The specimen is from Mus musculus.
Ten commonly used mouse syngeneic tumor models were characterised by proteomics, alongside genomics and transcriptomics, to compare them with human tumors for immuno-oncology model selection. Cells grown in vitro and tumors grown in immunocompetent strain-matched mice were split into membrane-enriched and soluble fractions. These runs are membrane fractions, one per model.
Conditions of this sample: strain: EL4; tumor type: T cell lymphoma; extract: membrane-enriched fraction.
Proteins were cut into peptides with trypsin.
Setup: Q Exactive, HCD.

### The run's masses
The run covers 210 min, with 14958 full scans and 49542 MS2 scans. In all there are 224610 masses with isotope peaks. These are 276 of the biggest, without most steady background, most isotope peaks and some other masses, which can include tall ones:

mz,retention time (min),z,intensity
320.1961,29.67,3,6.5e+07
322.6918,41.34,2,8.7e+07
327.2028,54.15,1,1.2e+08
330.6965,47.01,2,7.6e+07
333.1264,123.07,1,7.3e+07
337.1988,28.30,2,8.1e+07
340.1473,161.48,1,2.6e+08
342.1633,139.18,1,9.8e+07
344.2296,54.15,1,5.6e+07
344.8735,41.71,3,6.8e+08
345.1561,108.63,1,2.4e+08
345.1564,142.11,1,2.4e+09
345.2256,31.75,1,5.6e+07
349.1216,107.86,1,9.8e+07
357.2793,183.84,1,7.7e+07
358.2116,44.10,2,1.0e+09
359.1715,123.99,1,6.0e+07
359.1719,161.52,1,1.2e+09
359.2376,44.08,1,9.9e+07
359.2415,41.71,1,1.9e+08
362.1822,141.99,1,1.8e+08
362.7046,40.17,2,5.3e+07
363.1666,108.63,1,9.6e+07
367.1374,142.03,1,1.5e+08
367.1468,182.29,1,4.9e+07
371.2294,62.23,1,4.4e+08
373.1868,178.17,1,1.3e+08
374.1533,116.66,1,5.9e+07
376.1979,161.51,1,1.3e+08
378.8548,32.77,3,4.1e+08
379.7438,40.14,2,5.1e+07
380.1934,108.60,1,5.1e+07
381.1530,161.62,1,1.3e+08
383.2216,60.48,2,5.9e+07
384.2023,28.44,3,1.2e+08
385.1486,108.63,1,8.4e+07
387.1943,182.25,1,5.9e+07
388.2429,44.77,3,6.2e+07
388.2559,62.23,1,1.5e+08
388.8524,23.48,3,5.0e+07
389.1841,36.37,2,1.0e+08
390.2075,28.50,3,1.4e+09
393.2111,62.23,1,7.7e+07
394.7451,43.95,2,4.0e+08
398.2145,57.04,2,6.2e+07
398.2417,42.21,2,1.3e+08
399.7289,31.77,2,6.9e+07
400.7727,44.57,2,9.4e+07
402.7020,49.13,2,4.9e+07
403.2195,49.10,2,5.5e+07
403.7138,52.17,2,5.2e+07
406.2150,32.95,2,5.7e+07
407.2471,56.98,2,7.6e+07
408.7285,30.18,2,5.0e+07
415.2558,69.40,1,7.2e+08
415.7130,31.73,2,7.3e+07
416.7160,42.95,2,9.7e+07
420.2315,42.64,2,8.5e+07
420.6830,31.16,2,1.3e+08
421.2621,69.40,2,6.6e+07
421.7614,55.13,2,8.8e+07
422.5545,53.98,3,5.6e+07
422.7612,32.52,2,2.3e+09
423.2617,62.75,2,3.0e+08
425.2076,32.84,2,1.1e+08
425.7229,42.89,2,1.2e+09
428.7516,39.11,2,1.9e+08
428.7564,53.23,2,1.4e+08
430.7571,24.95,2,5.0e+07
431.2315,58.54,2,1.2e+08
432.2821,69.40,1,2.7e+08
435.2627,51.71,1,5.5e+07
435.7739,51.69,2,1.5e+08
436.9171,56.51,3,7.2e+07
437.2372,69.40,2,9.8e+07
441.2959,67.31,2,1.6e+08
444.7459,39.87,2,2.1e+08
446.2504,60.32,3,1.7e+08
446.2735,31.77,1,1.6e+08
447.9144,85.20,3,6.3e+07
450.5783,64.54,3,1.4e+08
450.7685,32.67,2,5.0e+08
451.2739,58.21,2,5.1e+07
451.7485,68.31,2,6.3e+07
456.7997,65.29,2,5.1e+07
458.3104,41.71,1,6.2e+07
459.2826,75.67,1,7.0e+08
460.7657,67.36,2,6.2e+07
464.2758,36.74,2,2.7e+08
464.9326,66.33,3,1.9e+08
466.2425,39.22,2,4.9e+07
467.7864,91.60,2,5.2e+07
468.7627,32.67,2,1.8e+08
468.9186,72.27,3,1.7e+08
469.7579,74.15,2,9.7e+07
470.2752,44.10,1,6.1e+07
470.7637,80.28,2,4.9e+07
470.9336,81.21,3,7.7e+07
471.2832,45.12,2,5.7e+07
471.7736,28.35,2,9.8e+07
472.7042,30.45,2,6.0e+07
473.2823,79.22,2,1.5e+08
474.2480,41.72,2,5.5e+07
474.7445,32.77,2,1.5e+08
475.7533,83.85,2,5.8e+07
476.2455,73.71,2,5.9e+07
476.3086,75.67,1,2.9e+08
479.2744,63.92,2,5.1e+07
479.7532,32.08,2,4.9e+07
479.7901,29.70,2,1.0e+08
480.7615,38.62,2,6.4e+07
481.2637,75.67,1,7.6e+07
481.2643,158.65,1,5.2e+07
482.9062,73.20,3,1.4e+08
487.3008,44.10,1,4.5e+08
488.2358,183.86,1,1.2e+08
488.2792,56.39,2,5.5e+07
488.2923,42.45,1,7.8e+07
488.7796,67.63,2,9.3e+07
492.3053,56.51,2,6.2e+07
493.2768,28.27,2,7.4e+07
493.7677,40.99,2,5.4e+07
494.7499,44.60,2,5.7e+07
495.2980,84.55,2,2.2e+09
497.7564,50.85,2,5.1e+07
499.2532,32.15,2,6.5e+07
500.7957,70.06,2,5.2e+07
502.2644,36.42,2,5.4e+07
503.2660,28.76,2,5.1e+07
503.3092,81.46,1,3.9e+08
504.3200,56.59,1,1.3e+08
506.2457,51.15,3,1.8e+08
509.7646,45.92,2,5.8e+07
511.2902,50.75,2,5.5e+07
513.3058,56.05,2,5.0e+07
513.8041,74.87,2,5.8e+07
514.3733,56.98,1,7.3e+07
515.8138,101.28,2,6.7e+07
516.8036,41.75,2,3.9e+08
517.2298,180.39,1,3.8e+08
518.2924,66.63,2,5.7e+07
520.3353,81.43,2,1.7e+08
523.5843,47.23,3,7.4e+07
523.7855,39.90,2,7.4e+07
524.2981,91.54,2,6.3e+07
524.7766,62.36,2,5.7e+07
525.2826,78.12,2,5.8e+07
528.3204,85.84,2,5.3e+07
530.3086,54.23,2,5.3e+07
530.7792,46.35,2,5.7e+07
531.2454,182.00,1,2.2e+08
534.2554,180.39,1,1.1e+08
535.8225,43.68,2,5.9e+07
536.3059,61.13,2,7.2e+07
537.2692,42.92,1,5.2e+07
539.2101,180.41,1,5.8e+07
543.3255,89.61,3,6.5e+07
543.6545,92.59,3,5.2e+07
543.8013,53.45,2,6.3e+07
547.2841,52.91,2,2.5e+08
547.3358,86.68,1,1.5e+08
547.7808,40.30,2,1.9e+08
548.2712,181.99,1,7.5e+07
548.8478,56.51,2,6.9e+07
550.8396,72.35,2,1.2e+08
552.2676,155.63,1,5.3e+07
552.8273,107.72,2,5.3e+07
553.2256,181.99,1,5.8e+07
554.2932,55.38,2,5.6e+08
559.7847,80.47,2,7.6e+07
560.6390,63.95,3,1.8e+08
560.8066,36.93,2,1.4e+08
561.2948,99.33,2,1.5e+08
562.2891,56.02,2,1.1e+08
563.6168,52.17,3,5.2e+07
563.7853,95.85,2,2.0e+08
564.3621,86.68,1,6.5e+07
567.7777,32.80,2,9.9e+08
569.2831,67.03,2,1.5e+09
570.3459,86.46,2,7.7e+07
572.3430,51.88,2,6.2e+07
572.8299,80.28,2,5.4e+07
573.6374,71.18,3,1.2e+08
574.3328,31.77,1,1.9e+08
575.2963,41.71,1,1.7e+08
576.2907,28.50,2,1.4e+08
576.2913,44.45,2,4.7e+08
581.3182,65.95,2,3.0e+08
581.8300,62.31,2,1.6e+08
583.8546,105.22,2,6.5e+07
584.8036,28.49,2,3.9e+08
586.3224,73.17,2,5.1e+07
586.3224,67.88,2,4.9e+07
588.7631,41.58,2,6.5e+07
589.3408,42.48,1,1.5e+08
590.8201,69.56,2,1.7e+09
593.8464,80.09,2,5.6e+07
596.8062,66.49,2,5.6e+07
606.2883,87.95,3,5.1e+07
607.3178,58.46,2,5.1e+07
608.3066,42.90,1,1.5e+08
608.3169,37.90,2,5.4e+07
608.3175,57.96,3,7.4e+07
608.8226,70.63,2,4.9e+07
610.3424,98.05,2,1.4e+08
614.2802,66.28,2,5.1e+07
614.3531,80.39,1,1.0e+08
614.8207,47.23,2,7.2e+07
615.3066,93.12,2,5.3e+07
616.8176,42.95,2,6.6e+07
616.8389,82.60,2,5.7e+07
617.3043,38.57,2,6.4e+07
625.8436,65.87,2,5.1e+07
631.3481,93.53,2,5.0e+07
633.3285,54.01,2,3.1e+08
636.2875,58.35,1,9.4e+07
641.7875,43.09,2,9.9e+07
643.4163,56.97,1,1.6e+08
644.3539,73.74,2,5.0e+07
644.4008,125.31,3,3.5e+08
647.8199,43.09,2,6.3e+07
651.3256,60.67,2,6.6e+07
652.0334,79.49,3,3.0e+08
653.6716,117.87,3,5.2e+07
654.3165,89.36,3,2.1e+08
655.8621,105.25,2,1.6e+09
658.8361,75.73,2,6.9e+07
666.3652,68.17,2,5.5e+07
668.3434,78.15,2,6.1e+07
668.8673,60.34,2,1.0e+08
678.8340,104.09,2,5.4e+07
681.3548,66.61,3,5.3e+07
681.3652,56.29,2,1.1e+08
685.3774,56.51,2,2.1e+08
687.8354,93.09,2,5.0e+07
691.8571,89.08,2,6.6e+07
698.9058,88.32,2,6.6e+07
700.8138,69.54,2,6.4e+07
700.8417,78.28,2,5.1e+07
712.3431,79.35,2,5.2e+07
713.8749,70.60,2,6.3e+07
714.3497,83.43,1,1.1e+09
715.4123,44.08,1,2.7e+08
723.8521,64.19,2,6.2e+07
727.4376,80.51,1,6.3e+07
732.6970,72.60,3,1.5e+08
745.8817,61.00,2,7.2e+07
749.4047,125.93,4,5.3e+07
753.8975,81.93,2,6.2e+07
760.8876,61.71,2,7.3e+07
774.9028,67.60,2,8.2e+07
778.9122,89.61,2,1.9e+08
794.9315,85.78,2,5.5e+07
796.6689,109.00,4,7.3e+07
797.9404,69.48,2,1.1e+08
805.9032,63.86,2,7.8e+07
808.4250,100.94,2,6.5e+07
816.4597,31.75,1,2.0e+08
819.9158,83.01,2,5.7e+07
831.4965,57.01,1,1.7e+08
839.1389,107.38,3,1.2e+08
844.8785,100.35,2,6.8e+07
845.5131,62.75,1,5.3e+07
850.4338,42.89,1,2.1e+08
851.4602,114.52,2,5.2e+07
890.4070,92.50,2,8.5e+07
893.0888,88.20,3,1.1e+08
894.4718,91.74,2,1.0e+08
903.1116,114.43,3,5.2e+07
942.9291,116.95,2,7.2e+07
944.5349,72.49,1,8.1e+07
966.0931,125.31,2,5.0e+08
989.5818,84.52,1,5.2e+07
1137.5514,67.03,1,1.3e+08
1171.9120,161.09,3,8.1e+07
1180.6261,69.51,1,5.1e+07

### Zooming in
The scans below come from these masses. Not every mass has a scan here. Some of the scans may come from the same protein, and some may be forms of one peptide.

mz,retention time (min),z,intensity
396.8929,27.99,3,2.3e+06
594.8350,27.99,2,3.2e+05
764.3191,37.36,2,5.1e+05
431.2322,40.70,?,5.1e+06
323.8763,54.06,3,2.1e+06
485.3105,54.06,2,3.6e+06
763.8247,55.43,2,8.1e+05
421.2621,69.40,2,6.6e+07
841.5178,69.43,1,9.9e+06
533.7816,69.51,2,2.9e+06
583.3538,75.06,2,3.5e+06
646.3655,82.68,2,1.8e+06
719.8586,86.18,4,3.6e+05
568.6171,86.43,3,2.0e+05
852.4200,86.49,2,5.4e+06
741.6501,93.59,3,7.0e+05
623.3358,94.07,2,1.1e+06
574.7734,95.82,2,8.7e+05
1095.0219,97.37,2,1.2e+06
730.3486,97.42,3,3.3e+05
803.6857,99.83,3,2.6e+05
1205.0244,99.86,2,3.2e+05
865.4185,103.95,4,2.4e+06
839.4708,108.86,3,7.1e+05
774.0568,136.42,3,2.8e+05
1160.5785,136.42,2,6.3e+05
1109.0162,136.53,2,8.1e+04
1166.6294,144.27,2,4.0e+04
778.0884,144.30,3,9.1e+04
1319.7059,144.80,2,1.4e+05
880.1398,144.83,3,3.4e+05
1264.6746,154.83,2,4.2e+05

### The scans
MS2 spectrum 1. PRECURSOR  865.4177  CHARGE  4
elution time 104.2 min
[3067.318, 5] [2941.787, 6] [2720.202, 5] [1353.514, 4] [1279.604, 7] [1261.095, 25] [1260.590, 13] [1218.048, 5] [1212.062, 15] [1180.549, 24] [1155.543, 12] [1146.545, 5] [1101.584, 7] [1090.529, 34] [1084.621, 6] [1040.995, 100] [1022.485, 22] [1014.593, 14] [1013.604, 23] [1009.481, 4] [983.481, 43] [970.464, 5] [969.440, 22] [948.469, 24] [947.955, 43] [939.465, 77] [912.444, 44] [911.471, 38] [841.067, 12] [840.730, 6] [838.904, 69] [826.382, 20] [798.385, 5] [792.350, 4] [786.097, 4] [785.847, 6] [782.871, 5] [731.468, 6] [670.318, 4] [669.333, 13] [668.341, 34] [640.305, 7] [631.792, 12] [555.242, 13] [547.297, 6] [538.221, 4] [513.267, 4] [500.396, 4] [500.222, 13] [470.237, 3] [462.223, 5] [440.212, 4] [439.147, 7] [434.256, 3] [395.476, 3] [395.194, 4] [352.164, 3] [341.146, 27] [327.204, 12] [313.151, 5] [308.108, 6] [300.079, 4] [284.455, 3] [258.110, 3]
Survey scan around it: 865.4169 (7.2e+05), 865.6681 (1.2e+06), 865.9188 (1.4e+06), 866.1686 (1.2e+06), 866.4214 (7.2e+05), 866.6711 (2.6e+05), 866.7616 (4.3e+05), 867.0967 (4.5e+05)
ID: GNDGRPTQLPNEVDAAFPLERPDWDYTTQR, probability 90%
Fragment assignments:
y5: 668.341
y7: 969.440
y13++: 838.904
y14++: 912.444
y15++: 947.955
y16++: 983.481
y17++: 1040.995
y18++: 1090.529
y20++: 1212.062
y21++: 1260.590
y21+++: 840.730
b5: 500.222
b8: 826.382
b9: 939.465
b9++: 470.237
b12: 1279.604
b12++: 640.305
b15++: 782.871
y19-NH3++: 1146.545
b7-NH3++: 341.146
b12-NH3++: 631.792
a8: 798.385
a9: 911.471
DAA internal: 258.110
PNEV internal: 440.212
PNEVD internal: 555.242
y21+++ isotope: 841.067
y21++ isotope: 1261.095

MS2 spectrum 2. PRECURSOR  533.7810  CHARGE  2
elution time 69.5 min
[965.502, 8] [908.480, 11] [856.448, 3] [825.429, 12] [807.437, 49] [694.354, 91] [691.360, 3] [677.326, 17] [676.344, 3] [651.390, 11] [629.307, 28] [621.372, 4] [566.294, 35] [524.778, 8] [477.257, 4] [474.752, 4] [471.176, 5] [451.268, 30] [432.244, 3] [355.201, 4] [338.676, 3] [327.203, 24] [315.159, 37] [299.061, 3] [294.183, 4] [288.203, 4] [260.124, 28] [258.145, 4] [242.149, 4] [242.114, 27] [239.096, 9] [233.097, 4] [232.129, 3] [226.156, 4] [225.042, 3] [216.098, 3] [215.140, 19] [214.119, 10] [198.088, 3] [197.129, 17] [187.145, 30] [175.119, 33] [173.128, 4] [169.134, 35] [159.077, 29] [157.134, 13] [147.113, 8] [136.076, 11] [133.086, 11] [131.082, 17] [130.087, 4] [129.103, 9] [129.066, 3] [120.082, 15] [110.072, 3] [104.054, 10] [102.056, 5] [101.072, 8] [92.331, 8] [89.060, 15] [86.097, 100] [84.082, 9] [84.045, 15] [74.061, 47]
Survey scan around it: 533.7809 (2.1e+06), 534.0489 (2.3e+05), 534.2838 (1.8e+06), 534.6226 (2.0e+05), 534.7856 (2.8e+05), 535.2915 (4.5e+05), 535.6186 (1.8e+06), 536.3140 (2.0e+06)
ID: TGTIQDYIR, probability 99%
Fragment assignments:
y1: 175.119
y2: 288.203
y3: 451.268
y4: 566.294
y5: 694.354
y6: 807.437
y7: 908.480
y8: 965.502
b2: 159.077
b3: 260.124
y5-H2O: 676.344
y5-NH3: 677.326
y5-H2O++: 338.676
b3-H2O: 242.114
b4-H2O: 355.201
a1: 74.061
a2: 131.082
a3: 232.129
p-H2O++: 524.778
TI-CO internal: 187.145
TI-H2O internal: 197.129
TI internal: 215.140
IQ internal: 242.149
imm Q-NH3: 84.045
imm L/I: 86.097
imm Q: 101.072
imm Y: 136.076

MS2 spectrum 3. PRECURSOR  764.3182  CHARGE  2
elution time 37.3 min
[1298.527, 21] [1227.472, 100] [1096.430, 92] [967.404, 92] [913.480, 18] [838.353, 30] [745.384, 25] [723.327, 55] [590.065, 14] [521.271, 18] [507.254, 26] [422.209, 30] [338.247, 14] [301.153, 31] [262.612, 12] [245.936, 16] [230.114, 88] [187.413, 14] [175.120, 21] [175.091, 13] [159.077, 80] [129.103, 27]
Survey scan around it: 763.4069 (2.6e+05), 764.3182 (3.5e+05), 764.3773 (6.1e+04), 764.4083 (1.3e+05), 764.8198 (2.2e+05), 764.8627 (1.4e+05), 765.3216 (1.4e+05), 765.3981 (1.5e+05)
ID: SAAAMEEDSEASSSR, probability 99%
Fragment assignments:
y1: 175.120
y5: 507.254
y7: 723.327
y8: 838.353
y9: 967.404
y10: 1096.430
y11: 1227.472
y12: 1298.527
b2: 159.077
b3: 230.114
b4: 301.153

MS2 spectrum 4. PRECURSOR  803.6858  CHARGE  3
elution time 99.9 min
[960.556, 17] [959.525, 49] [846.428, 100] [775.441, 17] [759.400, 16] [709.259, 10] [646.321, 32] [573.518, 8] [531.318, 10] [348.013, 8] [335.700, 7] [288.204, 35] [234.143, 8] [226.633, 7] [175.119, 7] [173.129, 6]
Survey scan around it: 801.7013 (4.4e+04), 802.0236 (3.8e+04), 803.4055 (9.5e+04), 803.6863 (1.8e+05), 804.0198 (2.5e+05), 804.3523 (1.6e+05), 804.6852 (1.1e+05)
ID: GYC[Carbamidomethyl]QEAYDGQDYISLNEDLR, probability 90%
Fragment assignments:
y1: 175.119
y2: 288.204
y5: 646.321
y6: 759.400
y7: 846.428
y8: 959.525
b6: 709.259

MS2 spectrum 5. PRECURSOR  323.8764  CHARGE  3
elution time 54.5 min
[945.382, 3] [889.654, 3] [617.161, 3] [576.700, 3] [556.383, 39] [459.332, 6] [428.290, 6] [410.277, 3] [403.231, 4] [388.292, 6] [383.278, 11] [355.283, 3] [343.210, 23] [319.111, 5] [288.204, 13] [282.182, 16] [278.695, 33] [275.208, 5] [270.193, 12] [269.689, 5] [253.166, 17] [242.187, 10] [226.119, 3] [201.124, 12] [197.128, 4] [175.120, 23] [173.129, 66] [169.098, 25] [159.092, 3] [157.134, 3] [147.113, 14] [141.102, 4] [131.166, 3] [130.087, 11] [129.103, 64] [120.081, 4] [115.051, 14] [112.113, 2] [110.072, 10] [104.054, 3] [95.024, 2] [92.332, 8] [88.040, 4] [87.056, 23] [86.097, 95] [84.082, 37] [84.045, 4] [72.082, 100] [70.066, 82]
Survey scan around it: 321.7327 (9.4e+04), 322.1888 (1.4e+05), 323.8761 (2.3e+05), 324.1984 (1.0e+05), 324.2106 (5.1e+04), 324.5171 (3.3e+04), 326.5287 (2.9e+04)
ID: GGVSLPALKK, probability 99%
Fragment assignments:
y1: 147.113
y2: 275.208
y3: 388.292
y4: 459.332
y5: 556.383
y5++: 278.695
y8++: 428.290
b2: 115.051
y1-H2O: 129.103
y1-NH3: 130.087
a2: 87.056
PA-CO internal: 141.102
PA internal: 169.098
SL-CO internal: 173.129
SL internal: 201.124
LK internal: 242.187
LPA internal: 282.182
PALK internal: 410.277
imm P: 70.066
imm V: 72.082
imm K-NH3: 84.082
imm L/I: 86.097

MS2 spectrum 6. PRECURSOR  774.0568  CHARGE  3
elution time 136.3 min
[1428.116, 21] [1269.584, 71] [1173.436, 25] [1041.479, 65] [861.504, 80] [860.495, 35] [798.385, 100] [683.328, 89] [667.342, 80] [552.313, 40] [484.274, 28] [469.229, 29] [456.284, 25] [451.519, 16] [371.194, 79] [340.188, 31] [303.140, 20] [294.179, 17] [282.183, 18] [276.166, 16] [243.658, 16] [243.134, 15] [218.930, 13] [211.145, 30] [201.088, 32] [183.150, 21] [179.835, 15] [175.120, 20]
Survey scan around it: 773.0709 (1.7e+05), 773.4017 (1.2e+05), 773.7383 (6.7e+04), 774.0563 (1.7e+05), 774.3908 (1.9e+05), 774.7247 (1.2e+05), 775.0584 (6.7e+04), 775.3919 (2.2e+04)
ID: AELGIPLEEVDLNEMDYLTR, probability 99%
Fragment assignments:
y1: 175.120
y2: 276.166
y4: 552.313
y5: 667.342
y6: 798.385
y8: 1041.479
y10: 1269.584
b2: 201.088
b4: 371.194
b5: 484.274
a5: 456.284
IP-CO internal: 183.150
IP internal: 211.145
EL internal: 243.134
PLE internal: 340.188
PLEE internal: 469.229
PLEEVD internal: 683.328

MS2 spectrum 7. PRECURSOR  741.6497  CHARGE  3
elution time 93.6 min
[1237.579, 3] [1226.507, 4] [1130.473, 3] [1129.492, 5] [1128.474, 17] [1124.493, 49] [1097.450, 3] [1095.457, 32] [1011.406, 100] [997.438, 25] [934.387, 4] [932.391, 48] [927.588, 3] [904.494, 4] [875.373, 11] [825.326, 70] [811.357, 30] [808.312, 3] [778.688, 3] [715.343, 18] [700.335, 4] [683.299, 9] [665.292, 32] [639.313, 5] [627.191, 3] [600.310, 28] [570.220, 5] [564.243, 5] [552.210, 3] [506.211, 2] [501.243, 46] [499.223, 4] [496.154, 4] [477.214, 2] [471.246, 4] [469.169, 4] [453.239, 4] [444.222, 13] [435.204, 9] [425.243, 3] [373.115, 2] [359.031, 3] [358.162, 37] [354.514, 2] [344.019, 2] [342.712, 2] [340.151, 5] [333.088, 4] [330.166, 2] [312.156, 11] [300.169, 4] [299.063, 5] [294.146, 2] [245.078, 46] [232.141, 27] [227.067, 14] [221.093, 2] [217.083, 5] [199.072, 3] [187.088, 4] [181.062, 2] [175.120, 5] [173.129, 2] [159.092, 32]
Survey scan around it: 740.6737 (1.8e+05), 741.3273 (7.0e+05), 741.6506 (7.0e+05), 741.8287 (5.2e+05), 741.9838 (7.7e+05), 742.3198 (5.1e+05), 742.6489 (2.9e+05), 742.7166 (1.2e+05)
ID: DESHTLQWMYGC[Carbamidomethyl]DVGPDGR, probability 99%
Fragment assignments:
y1: 175.120
y2: 232.141
y4: 444.222
y5: 501.243
y6: 600.310
y7: 715.343
y8: 875.373
y9: 932.391
y10: 1095.457
y11: 1226.507
b2: 245.078
b4: 469.169
b5: 570.220
b6: 683.299
b7: 811.357
b8: 997.438
b8++: 499.223
b9: 1128.474
b2-H2O: 227.067
b5-H2O: 552.210
b6-H2O: 665.292
a2: 217.083
YG internal: 221.093
GC[Carbamidomethyl]D internal: 333.088
YGC[Carbamidomethyl]D internal: 496.154
imm W: 159.092

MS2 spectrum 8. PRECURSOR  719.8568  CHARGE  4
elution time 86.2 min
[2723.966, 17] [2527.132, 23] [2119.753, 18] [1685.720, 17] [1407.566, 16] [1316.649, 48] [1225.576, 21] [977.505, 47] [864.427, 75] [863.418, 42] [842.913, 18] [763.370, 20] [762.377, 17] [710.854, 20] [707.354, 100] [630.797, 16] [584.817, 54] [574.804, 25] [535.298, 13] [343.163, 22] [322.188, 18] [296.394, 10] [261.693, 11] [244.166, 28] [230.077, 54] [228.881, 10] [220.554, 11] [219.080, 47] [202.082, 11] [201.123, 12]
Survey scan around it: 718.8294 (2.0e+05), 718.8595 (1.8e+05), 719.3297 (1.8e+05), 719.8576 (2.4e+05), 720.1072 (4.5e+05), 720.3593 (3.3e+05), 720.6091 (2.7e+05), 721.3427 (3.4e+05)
ID: NDIEWGVLHQPSSPPAGSEESTWKPK, probability 60%
Fragment assignments:
y2: 244.166
y12: 1316.649
y13++: 707.354
y16++: 842.913
b2: 230.077
b3: 343.163
a2: 202.082

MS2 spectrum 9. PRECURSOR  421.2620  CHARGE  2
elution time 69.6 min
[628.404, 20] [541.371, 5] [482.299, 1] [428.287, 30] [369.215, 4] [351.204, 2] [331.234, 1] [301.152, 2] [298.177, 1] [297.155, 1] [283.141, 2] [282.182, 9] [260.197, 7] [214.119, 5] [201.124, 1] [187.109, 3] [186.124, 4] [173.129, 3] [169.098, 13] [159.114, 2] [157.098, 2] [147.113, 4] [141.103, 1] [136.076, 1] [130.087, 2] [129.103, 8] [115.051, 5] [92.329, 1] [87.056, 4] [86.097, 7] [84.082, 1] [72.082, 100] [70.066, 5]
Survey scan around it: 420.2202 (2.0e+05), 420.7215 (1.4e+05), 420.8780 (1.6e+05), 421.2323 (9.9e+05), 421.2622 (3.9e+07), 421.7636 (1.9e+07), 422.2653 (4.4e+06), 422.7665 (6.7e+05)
Compared with scan 5, this peptide measures about 128.10 Da lighter. Shared peaks include that scan's b2 and y1. Shifted by that mass: scan 5's y3 to 260.197 (y2 here), y4 to 331.234 (y3 here), y5 to 428.287 (y4 here).
ID: GGVSLPALK, probability 99%
Fragment assignments:
y1: 147.113
y2: 260.197
y3: 331.234
y4: 428.287
y5: 541.371
y6: 628.404
b2: 115.051
b3: 214.119
b4: 301.152
y1-H2O: 129.103
y1-NH3: 130.087
b4-H2O: 283.141
a2: 87.056
a3: 186.124
PA-CO internal: 141.103
GV internal: 157.098
VS-CO internal: 159.114
PA internal: 169.098
SL-CO internal: 173.129
VS internal: 187.109
SL internal: 201.124
LPA internal: 282.182
SLP internal: 298.177
SLPA internal: 369.215
imm P: 70.066
imm V: 72.082
imm K-NH3: 84.082
imm L/I: 86.097

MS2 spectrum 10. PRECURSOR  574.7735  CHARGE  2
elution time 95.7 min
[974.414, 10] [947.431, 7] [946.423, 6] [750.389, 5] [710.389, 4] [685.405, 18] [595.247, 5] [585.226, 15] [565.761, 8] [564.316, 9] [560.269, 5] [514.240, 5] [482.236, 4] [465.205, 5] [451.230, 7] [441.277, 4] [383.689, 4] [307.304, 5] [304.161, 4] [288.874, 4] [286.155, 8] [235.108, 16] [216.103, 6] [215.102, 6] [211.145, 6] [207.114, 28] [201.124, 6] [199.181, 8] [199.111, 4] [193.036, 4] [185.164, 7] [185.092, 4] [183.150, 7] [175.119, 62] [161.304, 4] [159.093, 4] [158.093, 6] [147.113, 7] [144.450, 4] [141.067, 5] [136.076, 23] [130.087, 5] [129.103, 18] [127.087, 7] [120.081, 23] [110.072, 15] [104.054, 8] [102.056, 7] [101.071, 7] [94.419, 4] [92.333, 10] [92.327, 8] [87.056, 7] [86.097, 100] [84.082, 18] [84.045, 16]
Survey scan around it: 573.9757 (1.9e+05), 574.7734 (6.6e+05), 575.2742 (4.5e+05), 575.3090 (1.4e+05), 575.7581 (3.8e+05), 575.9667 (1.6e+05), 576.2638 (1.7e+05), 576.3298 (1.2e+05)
ID: not identified

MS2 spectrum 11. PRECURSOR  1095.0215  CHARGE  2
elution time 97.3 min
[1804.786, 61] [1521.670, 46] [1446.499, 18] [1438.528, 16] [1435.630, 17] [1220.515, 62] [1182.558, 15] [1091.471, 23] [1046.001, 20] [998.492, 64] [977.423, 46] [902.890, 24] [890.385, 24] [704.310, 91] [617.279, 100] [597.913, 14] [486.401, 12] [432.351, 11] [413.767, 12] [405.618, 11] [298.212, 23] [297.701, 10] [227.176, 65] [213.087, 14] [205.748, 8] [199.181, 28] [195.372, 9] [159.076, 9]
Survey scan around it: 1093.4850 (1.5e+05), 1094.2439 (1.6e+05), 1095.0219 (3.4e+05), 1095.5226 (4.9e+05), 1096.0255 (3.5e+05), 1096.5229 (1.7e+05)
ID: LLASPDASTLENSWSPDEEK, probability 99%
Fragment assignments:
y5: 617.279
y6: 704.310
y7: 890.385
y8: 977.423
y9: 1091.471
y10: 1220.515
y13: 1521.670
y16: 1804.786
y16++: 902.890
b2: 227.176
b3: 298.212
a2: 199.181
AS internal: 159.076
PD internal: 213.087

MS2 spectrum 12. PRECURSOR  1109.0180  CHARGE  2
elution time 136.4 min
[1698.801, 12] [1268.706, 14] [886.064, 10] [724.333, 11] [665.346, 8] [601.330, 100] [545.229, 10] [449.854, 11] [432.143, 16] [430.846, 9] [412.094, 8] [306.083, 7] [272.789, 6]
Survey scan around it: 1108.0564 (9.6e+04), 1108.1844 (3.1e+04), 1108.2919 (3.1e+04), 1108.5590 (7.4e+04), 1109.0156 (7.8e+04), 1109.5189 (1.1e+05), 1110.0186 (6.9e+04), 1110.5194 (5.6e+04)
ID: [Acetyl]-MEELDC[Carbamidomethyl]EPAVTWIPGVNSK, probability 60%
Fragment assignments:
y6: 601.330
y12: 1268.706
b3: 432.143
b4: 545.229

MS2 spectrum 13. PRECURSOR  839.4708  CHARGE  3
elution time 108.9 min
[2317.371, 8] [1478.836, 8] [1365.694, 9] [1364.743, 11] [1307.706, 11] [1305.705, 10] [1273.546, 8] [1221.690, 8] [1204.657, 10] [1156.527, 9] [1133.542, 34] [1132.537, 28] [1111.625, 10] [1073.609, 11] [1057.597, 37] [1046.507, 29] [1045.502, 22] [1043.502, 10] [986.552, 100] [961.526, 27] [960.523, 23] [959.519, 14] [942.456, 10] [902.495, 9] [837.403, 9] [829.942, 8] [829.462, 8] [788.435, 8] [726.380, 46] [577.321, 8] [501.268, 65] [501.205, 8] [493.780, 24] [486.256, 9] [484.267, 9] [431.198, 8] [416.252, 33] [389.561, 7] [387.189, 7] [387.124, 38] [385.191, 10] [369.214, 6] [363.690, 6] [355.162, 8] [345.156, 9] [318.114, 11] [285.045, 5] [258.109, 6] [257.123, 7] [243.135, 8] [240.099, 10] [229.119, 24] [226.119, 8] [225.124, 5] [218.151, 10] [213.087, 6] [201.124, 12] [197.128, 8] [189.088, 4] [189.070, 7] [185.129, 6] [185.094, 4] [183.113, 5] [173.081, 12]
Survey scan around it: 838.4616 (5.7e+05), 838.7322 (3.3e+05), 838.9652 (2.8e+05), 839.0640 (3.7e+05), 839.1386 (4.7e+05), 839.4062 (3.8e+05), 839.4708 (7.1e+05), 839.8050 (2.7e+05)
ID: VETGVLKPGMVVTFAPVNVTTEVK picked at isotope +1, probability 90%
Fragment assignments:
y5: 577.321
y9: 986.552
y9++: 493.780
y10: 1057.597
y11: 1204.657
y12: 1305.705
b2: 229.119
b4: 387.189
b5: 486.256
b11: 1111.625
b19-NH3++: 961.526
a2: 201.124
PGMV internal: 385.191
Probably mixed in: ELEQQMQQILDDTSEPQPGEAK, 3+, precursor 838.73. Ions: y2 218.151, b2 243.135, y5 501.268, y7 726.380, y9 942.456, y10 1043.502

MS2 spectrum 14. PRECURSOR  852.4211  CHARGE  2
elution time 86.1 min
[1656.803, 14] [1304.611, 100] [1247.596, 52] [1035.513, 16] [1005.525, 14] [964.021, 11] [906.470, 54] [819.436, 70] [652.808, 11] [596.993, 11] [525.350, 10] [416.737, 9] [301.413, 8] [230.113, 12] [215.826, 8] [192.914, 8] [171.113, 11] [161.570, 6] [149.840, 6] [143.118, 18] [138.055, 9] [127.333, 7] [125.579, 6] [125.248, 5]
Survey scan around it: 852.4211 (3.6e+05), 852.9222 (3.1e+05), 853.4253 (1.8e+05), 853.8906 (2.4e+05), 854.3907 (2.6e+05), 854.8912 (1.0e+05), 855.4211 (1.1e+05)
ID: GITQGPDESPSAFLER, probability 90%
Fragment assignments:
y7: 819.436
y8: 906.470
y9: 1035.513
y11: 1247.596
y12: 1304.611
y12++: 652.808
b2: 171.113
a2: 143.118
TQ internal: 230.113

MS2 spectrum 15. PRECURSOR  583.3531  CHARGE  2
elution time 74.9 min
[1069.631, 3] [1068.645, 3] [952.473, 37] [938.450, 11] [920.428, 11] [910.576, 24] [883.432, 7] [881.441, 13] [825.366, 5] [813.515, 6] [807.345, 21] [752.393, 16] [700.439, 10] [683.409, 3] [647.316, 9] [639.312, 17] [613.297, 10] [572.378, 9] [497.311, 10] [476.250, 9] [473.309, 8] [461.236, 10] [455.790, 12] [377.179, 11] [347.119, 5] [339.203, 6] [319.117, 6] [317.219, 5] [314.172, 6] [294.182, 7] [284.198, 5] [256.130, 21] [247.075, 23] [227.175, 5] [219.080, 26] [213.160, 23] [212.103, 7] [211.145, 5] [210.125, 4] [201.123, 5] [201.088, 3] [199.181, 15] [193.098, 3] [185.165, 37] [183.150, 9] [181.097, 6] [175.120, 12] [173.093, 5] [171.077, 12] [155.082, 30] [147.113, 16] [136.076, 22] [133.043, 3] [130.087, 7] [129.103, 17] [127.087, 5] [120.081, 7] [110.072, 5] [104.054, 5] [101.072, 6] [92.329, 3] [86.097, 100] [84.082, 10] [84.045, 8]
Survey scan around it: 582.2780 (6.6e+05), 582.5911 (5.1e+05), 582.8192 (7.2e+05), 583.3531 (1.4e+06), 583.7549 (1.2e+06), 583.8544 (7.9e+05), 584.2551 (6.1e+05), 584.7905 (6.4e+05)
ID: no peptide assigned

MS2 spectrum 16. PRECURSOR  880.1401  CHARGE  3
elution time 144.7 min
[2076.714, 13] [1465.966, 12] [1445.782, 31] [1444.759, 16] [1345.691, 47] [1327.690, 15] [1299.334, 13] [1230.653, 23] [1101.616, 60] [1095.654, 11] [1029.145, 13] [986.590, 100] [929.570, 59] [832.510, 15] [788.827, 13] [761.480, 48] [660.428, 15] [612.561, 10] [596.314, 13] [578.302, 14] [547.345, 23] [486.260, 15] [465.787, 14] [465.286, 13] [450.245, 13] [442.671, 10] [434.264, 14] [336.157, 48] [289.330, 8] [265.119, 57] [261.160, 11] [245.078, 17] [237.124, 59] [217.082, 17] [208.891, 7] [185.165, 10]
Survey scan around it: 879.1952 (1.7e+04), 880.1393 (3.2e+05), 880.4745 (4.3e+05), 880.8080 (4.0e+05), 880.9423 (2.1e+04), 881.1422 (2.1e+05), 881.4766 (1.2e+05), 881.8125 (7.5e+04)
ID: TYALFIGDTVLVDEDGPATILTSVK, probability 99%
Fragment assignments:
y4: 434.264
y5: 547.345
y6: 660.428
y7: 761.480
y8: 832.510
y9: 929.570
y9++: 465.286
y10: 986.590
y11: 1101.616
y12: 1230.653
y13: 1345.691
y14: 1444.759
b2: 265.119
b3: 336.157
b5: 596.314
y13-H2O: 1327.690
b5-H2O: 578.302
a2: 237.124
DT internal: 217.082
DE internal: 245.078
LF internal: 261.160
y9++ isotope: 465.787

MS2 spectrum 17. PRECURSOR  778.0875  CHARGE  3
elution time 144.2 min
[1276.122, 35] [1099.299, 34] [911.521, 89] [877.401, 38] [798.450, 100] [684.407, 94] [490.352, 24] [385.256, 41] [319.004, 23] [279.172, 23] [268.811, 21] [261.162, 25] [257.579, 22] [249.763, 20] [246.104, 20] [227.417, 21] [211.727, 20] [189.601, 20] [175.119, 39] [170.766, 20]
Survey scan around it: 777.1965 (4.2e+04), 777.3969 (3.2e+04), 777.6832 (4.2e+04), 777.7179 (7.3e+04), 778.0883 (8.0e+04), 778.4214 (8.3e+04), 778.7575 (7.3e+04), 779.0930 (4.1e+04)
ID: LFLEQFSIPSC[Carbamidomethyl]VLNGELPLR, probability 90%
Fragment assignments:
y1: 175.119
y3: 385.256
y6: 684.407
y7: 798.450
y8: 911.521
b2: 261.162

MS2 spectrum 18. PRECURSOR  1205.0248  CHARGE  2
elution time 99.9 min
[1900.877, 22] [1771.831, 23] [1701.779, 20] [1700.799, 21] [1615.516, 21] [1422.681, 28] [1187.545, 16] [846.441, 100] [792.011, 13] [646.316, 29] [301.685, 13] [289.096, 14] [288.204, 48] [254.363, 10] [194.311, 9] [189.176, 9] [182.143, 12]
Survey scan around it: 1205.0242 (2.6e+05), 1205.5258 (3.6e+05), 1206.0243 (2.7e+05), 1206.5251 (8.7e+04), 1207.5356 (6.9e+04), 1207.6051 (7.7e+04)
Same neutral mass as scan 4, in a different charge state and at about the same time. The peaks in common include that scan's y2, y5 and y7.
ID: GYC[Carbamidomethyl]QEAYDGQDYISLNEDLR, probability 90%
Fragment assignments:
y2: 288.204
y5: 646.316
y7: 846.441
y12: 1422.681
y14: 1700.799
y15: 1771.831
y16: 1900.877

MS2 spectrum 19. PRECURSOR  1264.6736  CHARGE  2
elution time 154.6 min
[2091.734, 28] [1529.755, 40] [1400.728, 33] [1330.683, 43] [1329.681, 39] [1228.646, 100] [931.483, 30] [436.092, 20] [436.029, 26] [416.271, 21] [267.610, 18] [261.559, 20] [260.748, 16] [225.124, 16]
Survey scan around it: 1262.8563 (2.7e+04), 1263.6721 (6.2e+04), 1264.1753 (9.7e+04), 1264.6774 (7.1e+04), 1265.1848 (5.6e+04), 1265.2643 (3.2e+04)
ID: AGAAVTTETEVIWARALPAGTSAQR picked at isotope +1, probability 55%
Fragment assignments:
y24++: 1228.646
b13: 1329.681
b14: 1400.728
b13 isotope: 1330.683

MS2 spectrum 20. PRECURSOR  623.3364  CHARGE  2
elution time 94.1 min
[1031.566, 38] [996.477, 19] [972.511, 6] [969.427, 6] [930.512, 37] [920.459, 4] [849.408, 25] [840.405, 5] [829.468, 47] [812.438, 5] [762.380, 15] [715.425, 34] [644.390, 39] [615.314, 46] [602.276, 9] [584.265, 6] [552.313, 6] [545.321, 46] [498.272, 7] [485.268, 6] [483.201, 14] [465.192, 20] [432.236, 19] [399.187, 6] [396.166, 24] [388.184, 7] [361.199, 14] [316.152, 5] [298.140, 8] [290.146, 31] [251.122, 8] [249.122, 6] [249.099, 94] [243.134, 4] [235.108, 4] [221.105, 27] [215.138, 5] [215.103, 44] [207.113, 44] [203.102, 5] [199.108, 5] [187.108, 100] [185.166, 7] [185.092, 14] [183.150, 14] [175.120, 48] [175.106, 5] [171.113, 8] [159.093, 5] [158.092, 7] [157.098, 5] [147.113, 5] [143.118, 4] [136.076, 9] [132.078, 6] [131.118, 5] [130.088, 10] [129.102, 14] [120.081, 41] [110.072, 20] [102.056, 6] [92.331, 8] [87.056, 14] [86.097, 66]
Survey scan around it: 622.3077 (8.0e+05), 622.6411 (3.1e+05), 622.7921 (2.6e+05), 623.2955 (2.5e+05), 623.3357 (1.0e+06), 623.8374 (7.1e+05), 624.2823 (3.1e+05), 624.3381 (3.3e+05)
ID: DVTTNAVLAWR, probability 99%
Fragment assignments:
y1: 175.120
y2: 361.199
y3: 432.236
y4: 545.321
y5: 644.390
y6: 715.425
y7: 829.468
y8: 930.512
y9: 1031.566
b2: 215.103
b3: 316.152
b6: 602.276
y1-NH3: 158.092
y7-NH3: 812.438
b3-H2O: 298.140
b4-H2O: 399.187
b6-H2O: 584.265
a2: 187.108
AV-CO internal: 143.118
AV internal: 171.113
TT-CO internal: 175.106
TT-H2O internal: 185.092
TT internal: 203.102
TTNA internal: 388.184
imm L/I: 86.097
imm N: 87.056
imm W: 159.093

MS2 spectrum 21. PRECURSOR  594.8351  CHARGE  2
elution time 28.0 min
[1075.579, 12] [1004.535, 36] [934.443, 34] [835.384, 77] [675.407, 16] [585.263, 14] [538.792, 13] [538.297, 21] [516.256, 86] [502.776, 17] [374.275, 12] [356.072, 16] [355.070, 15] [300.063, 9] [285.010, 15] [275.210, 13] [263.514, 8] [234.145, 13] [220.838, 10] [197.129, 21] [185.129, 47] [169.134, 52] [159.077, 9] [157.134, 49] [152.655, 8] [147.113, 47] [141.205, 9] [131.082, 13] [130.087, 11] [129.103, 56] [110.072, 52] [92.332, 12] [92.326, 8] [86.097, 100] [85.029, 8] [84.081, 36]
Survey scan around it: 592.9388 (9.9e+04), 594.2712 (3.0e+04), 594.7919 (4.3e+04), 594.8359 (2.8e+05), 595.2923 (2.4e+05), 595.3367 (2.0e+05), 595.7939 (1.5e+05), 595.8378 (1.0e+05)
ID: IASNQSVDVKK, probability 99%
Fragment assignments:
y1: 147.113
y2: 275.210
y3: 374.275
y6: 675.407
y9: 1004.535
y9++: 502.776
y10: 1075.579
y10++: 538.297
b2: 185.129
y1-H2O: 129.103
y1-NH3: 130.087
a2: 157.134
imm K-NH3: 84.081
imm L/I: 86.097

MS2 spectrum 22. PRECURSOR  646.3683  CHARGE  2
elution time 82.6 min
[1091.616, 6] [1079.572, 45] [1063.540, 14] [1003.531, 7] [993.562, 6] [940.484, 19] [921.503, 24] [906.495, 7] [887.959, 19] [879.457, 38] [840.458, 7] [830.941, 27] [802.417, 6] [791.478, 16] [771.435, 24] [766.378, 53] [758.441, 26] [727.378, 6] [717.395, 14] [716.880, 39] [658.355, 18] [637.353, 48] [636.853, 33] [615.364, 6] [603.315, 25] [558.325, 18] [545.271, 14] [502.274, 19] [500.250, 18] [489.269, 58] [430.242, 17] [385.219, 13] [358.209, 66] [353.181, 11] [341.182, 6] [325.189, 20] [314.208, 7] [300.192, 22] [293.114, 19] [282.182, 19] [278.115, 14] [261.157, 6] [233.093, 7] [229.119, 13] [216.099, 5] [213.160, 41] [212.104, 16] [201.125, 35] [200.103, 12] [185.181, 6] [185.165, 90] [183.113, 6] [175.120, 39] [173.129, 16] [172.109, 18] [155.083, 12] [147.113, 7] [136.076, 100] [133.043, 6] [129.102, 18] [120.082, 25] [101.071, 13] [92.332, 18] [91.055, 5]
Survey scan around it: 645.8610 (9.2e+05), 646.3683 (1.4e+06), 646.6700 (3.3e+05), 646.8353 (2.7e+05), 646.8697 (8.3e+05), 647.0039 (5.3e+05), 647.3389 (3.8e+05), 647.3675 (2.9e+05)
ID: LVSLLYNPSGTK, probability 99%
Fragment assignments:
y1: 147.113
y5: 489.269
y6: 603.315
y7: 766.378
y8: 879.457
y10: 1079.572
b2: 213.160
b3: 300.192
y1-H2O: 129.102
b3-H2O: 282.182
a2: 185.165
p-H2O++: 637.353
SLL internal: 314.208
imm Y: 136.076

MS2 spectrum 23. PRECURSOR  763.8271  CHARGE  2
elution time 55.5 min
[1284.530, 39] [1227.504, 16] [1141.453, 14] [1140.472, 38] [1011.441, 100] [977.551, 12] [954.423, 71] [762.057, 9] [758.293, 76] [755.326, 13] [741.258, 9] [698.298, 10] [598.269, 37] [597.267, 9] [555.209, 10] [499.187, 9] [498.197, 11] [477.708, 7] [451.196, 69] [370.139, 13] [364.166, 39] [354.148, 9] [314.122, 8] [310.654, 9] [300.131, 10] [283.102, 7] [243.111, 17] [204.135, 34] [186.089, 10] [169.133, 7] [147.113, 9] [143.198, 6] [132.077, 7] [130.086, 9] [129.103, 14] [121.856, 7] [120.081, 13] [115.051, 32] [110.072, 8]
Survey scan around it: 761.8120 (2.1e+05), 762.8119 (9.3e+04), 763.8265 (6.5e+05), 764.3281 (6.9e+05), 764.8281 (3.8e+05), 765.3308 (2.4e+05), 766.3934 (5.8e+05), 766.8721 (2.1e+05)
ID: GGQGSEGPVC[Carbamidomethyl]FSC[Carbamidomethyl]GK, probability 99%
Fragment assignments:
y1: 147.113
y2: 204.135
y3: 364.166
y4: 451.196
y5: 598.269
y6: 758.293
y8: 954.423
y8++: 477.708
y9: 1011.441
y10: 1140.472
y11: 1227.504
y12: 1284.530
b2: 115.051
b3: 243.111
b4: 300.131
y1-H2O: 129.103
y1-NH3: 130.086
y6-NH3: 741.258
y13-NH3++: 698.298
b4-NH3: 283.102
b5-NH3: 370.139
b6-H2O: 498.197
b6-NH3: 499.187
b7-H2O: 555.209
GQ internal: 186.089
imm F: 120.081

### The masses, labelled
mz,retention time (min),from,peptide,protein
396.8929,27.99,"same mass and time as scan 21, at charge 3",IASNQSVDVKK,Gag-Pol polyprotein (A0A240FAT1)
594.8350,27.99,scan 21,IASNQSVDVKK,Gag-Pol polyprotein (A0A240FAT1)
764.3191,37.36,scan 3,SAAAMEEDSEASSSR,Ube3a
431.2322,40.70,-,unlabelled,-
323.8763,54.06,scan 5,GGVSLPALKK,H1-5
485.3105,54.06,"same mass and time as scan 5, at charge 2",GGVSLPALKK,H1-5
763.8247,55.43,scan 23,GGQGSEGPVC[Carbamidomethyl]FSC[Carbamidomethyl]GK,BC005685 protein (Q99J11)
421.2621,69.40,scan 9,GGVSLPALK,H1-5
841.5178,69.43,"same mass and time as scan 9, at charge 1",GGVSLPALK,H1-5
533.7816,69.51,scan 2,TGTIQDYIR,BC005685 protein (Q99J11)
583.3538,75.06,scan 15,unlabelled,-
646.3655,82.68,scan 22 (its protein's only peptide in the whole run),LVSLLYNPSGTK,Trav13d-4 (rests on one peptide)
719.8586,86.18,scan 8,NDIEWGVLHQPSSPPAGSEESTWKPK (uncertain),"Mid1ip1, if the peptide is right"
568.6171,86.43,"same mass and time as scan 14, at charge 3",GITQGPDESPSAFLER,Gag-Pol polyprotein (A0A240FAT1)
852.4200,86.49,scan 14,GITQGPDESPSAFLER,Gag-Pol polyprotein (A0A240FAT1)
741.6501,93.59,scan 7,DESHTLQWMYGC[Carbamidomethyl]DVGPDGR,H2-T23
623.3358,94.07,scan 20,DVTTNAVLAWR,BC005685 protein (Q99J11)
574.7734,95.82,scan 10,unlabelled,-
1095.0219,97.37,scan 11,LLASPDASTLENSWSPDEEK,Tcirg1
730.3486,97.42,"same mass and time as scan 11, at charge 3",LLASPDASTLENSWSPDEEK,Tcirg1
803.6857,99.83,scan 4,GYC[Carbamidomethyl]QEAYDGQDYISLNEDLR,H2-T23
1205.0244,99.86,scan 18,GYC[Carbamidomethyl]QEAYDGQDYISLNEDLR,H2-T23
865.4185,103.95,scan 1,GNDGRPTQLPNEVDAAFPLERPDWDYTTQR,Gag-Pol polyprotein (A0A240FAT1)
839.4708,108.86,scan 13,VETGVLKPGMVVTFAPVNVTTEVK picked at isotope +1,Eef1a1
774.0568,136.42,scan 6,AELGIPLEEVDLNEMDYLTR,Idi1
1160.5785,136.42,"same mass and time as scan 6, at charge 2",AELGIPLEEVDLNEMDYLTR,Idi1
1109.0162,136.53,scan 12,[Acetyl]-MEELDC[Carbamidomethyl]EPAVTWIPGVNSK (uncertain),"Nup85, if the peptide is right"
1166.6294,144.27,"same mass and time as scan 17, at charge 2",LFLEQFSIPSC[Carbamidomethyl]VLNGELPLR,Ddx56
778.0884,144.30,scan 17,LFLEQFSIPSC[Carbamidomethyl]VLNGELPLR,Ddx56
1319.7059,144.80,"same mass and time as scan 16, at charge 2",TYALFIGDTVLVDEDGPATILTSVK,Supt16h
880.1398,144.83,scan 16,TYALFIGDTVLVDEDGPATILTSVK,Supt16h
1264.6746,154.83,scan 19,AGAAVTTETEVIWARALPAGTSAQR picked at isotope +1 (uncertain),"Gag-Pol polyprotein (A0A240FAT1), if the peptide is right"

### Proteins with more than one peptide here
- Scans 1, 14 and 21: 3 peptides of Gag-Pol polyprotein (A0A240FAT1). These scans cover residues 22-32, 295-324 and 355-370 of its 1734 residues. Scan 19 may belong here too.
- Scans 2, 20 and 23: 3 peptides of BC005685 protein (BC005685, Q99J11). These scans cover residues 206-216, 286-294 and 331-345 of its 404 residues.
- Scans 4, 7 and 18: 2 peptides of H-2 class I histocompatibility antigen, D-37 alpha chain (H2-T23, P06339). These scans cover residues 110-128 and 132-151 of its 357 residues.
- Scans 5 and 9: 2 peptides of Histone H1.5 (H1-5, P43276). These scans cover residues 55-64 of its 223 residues.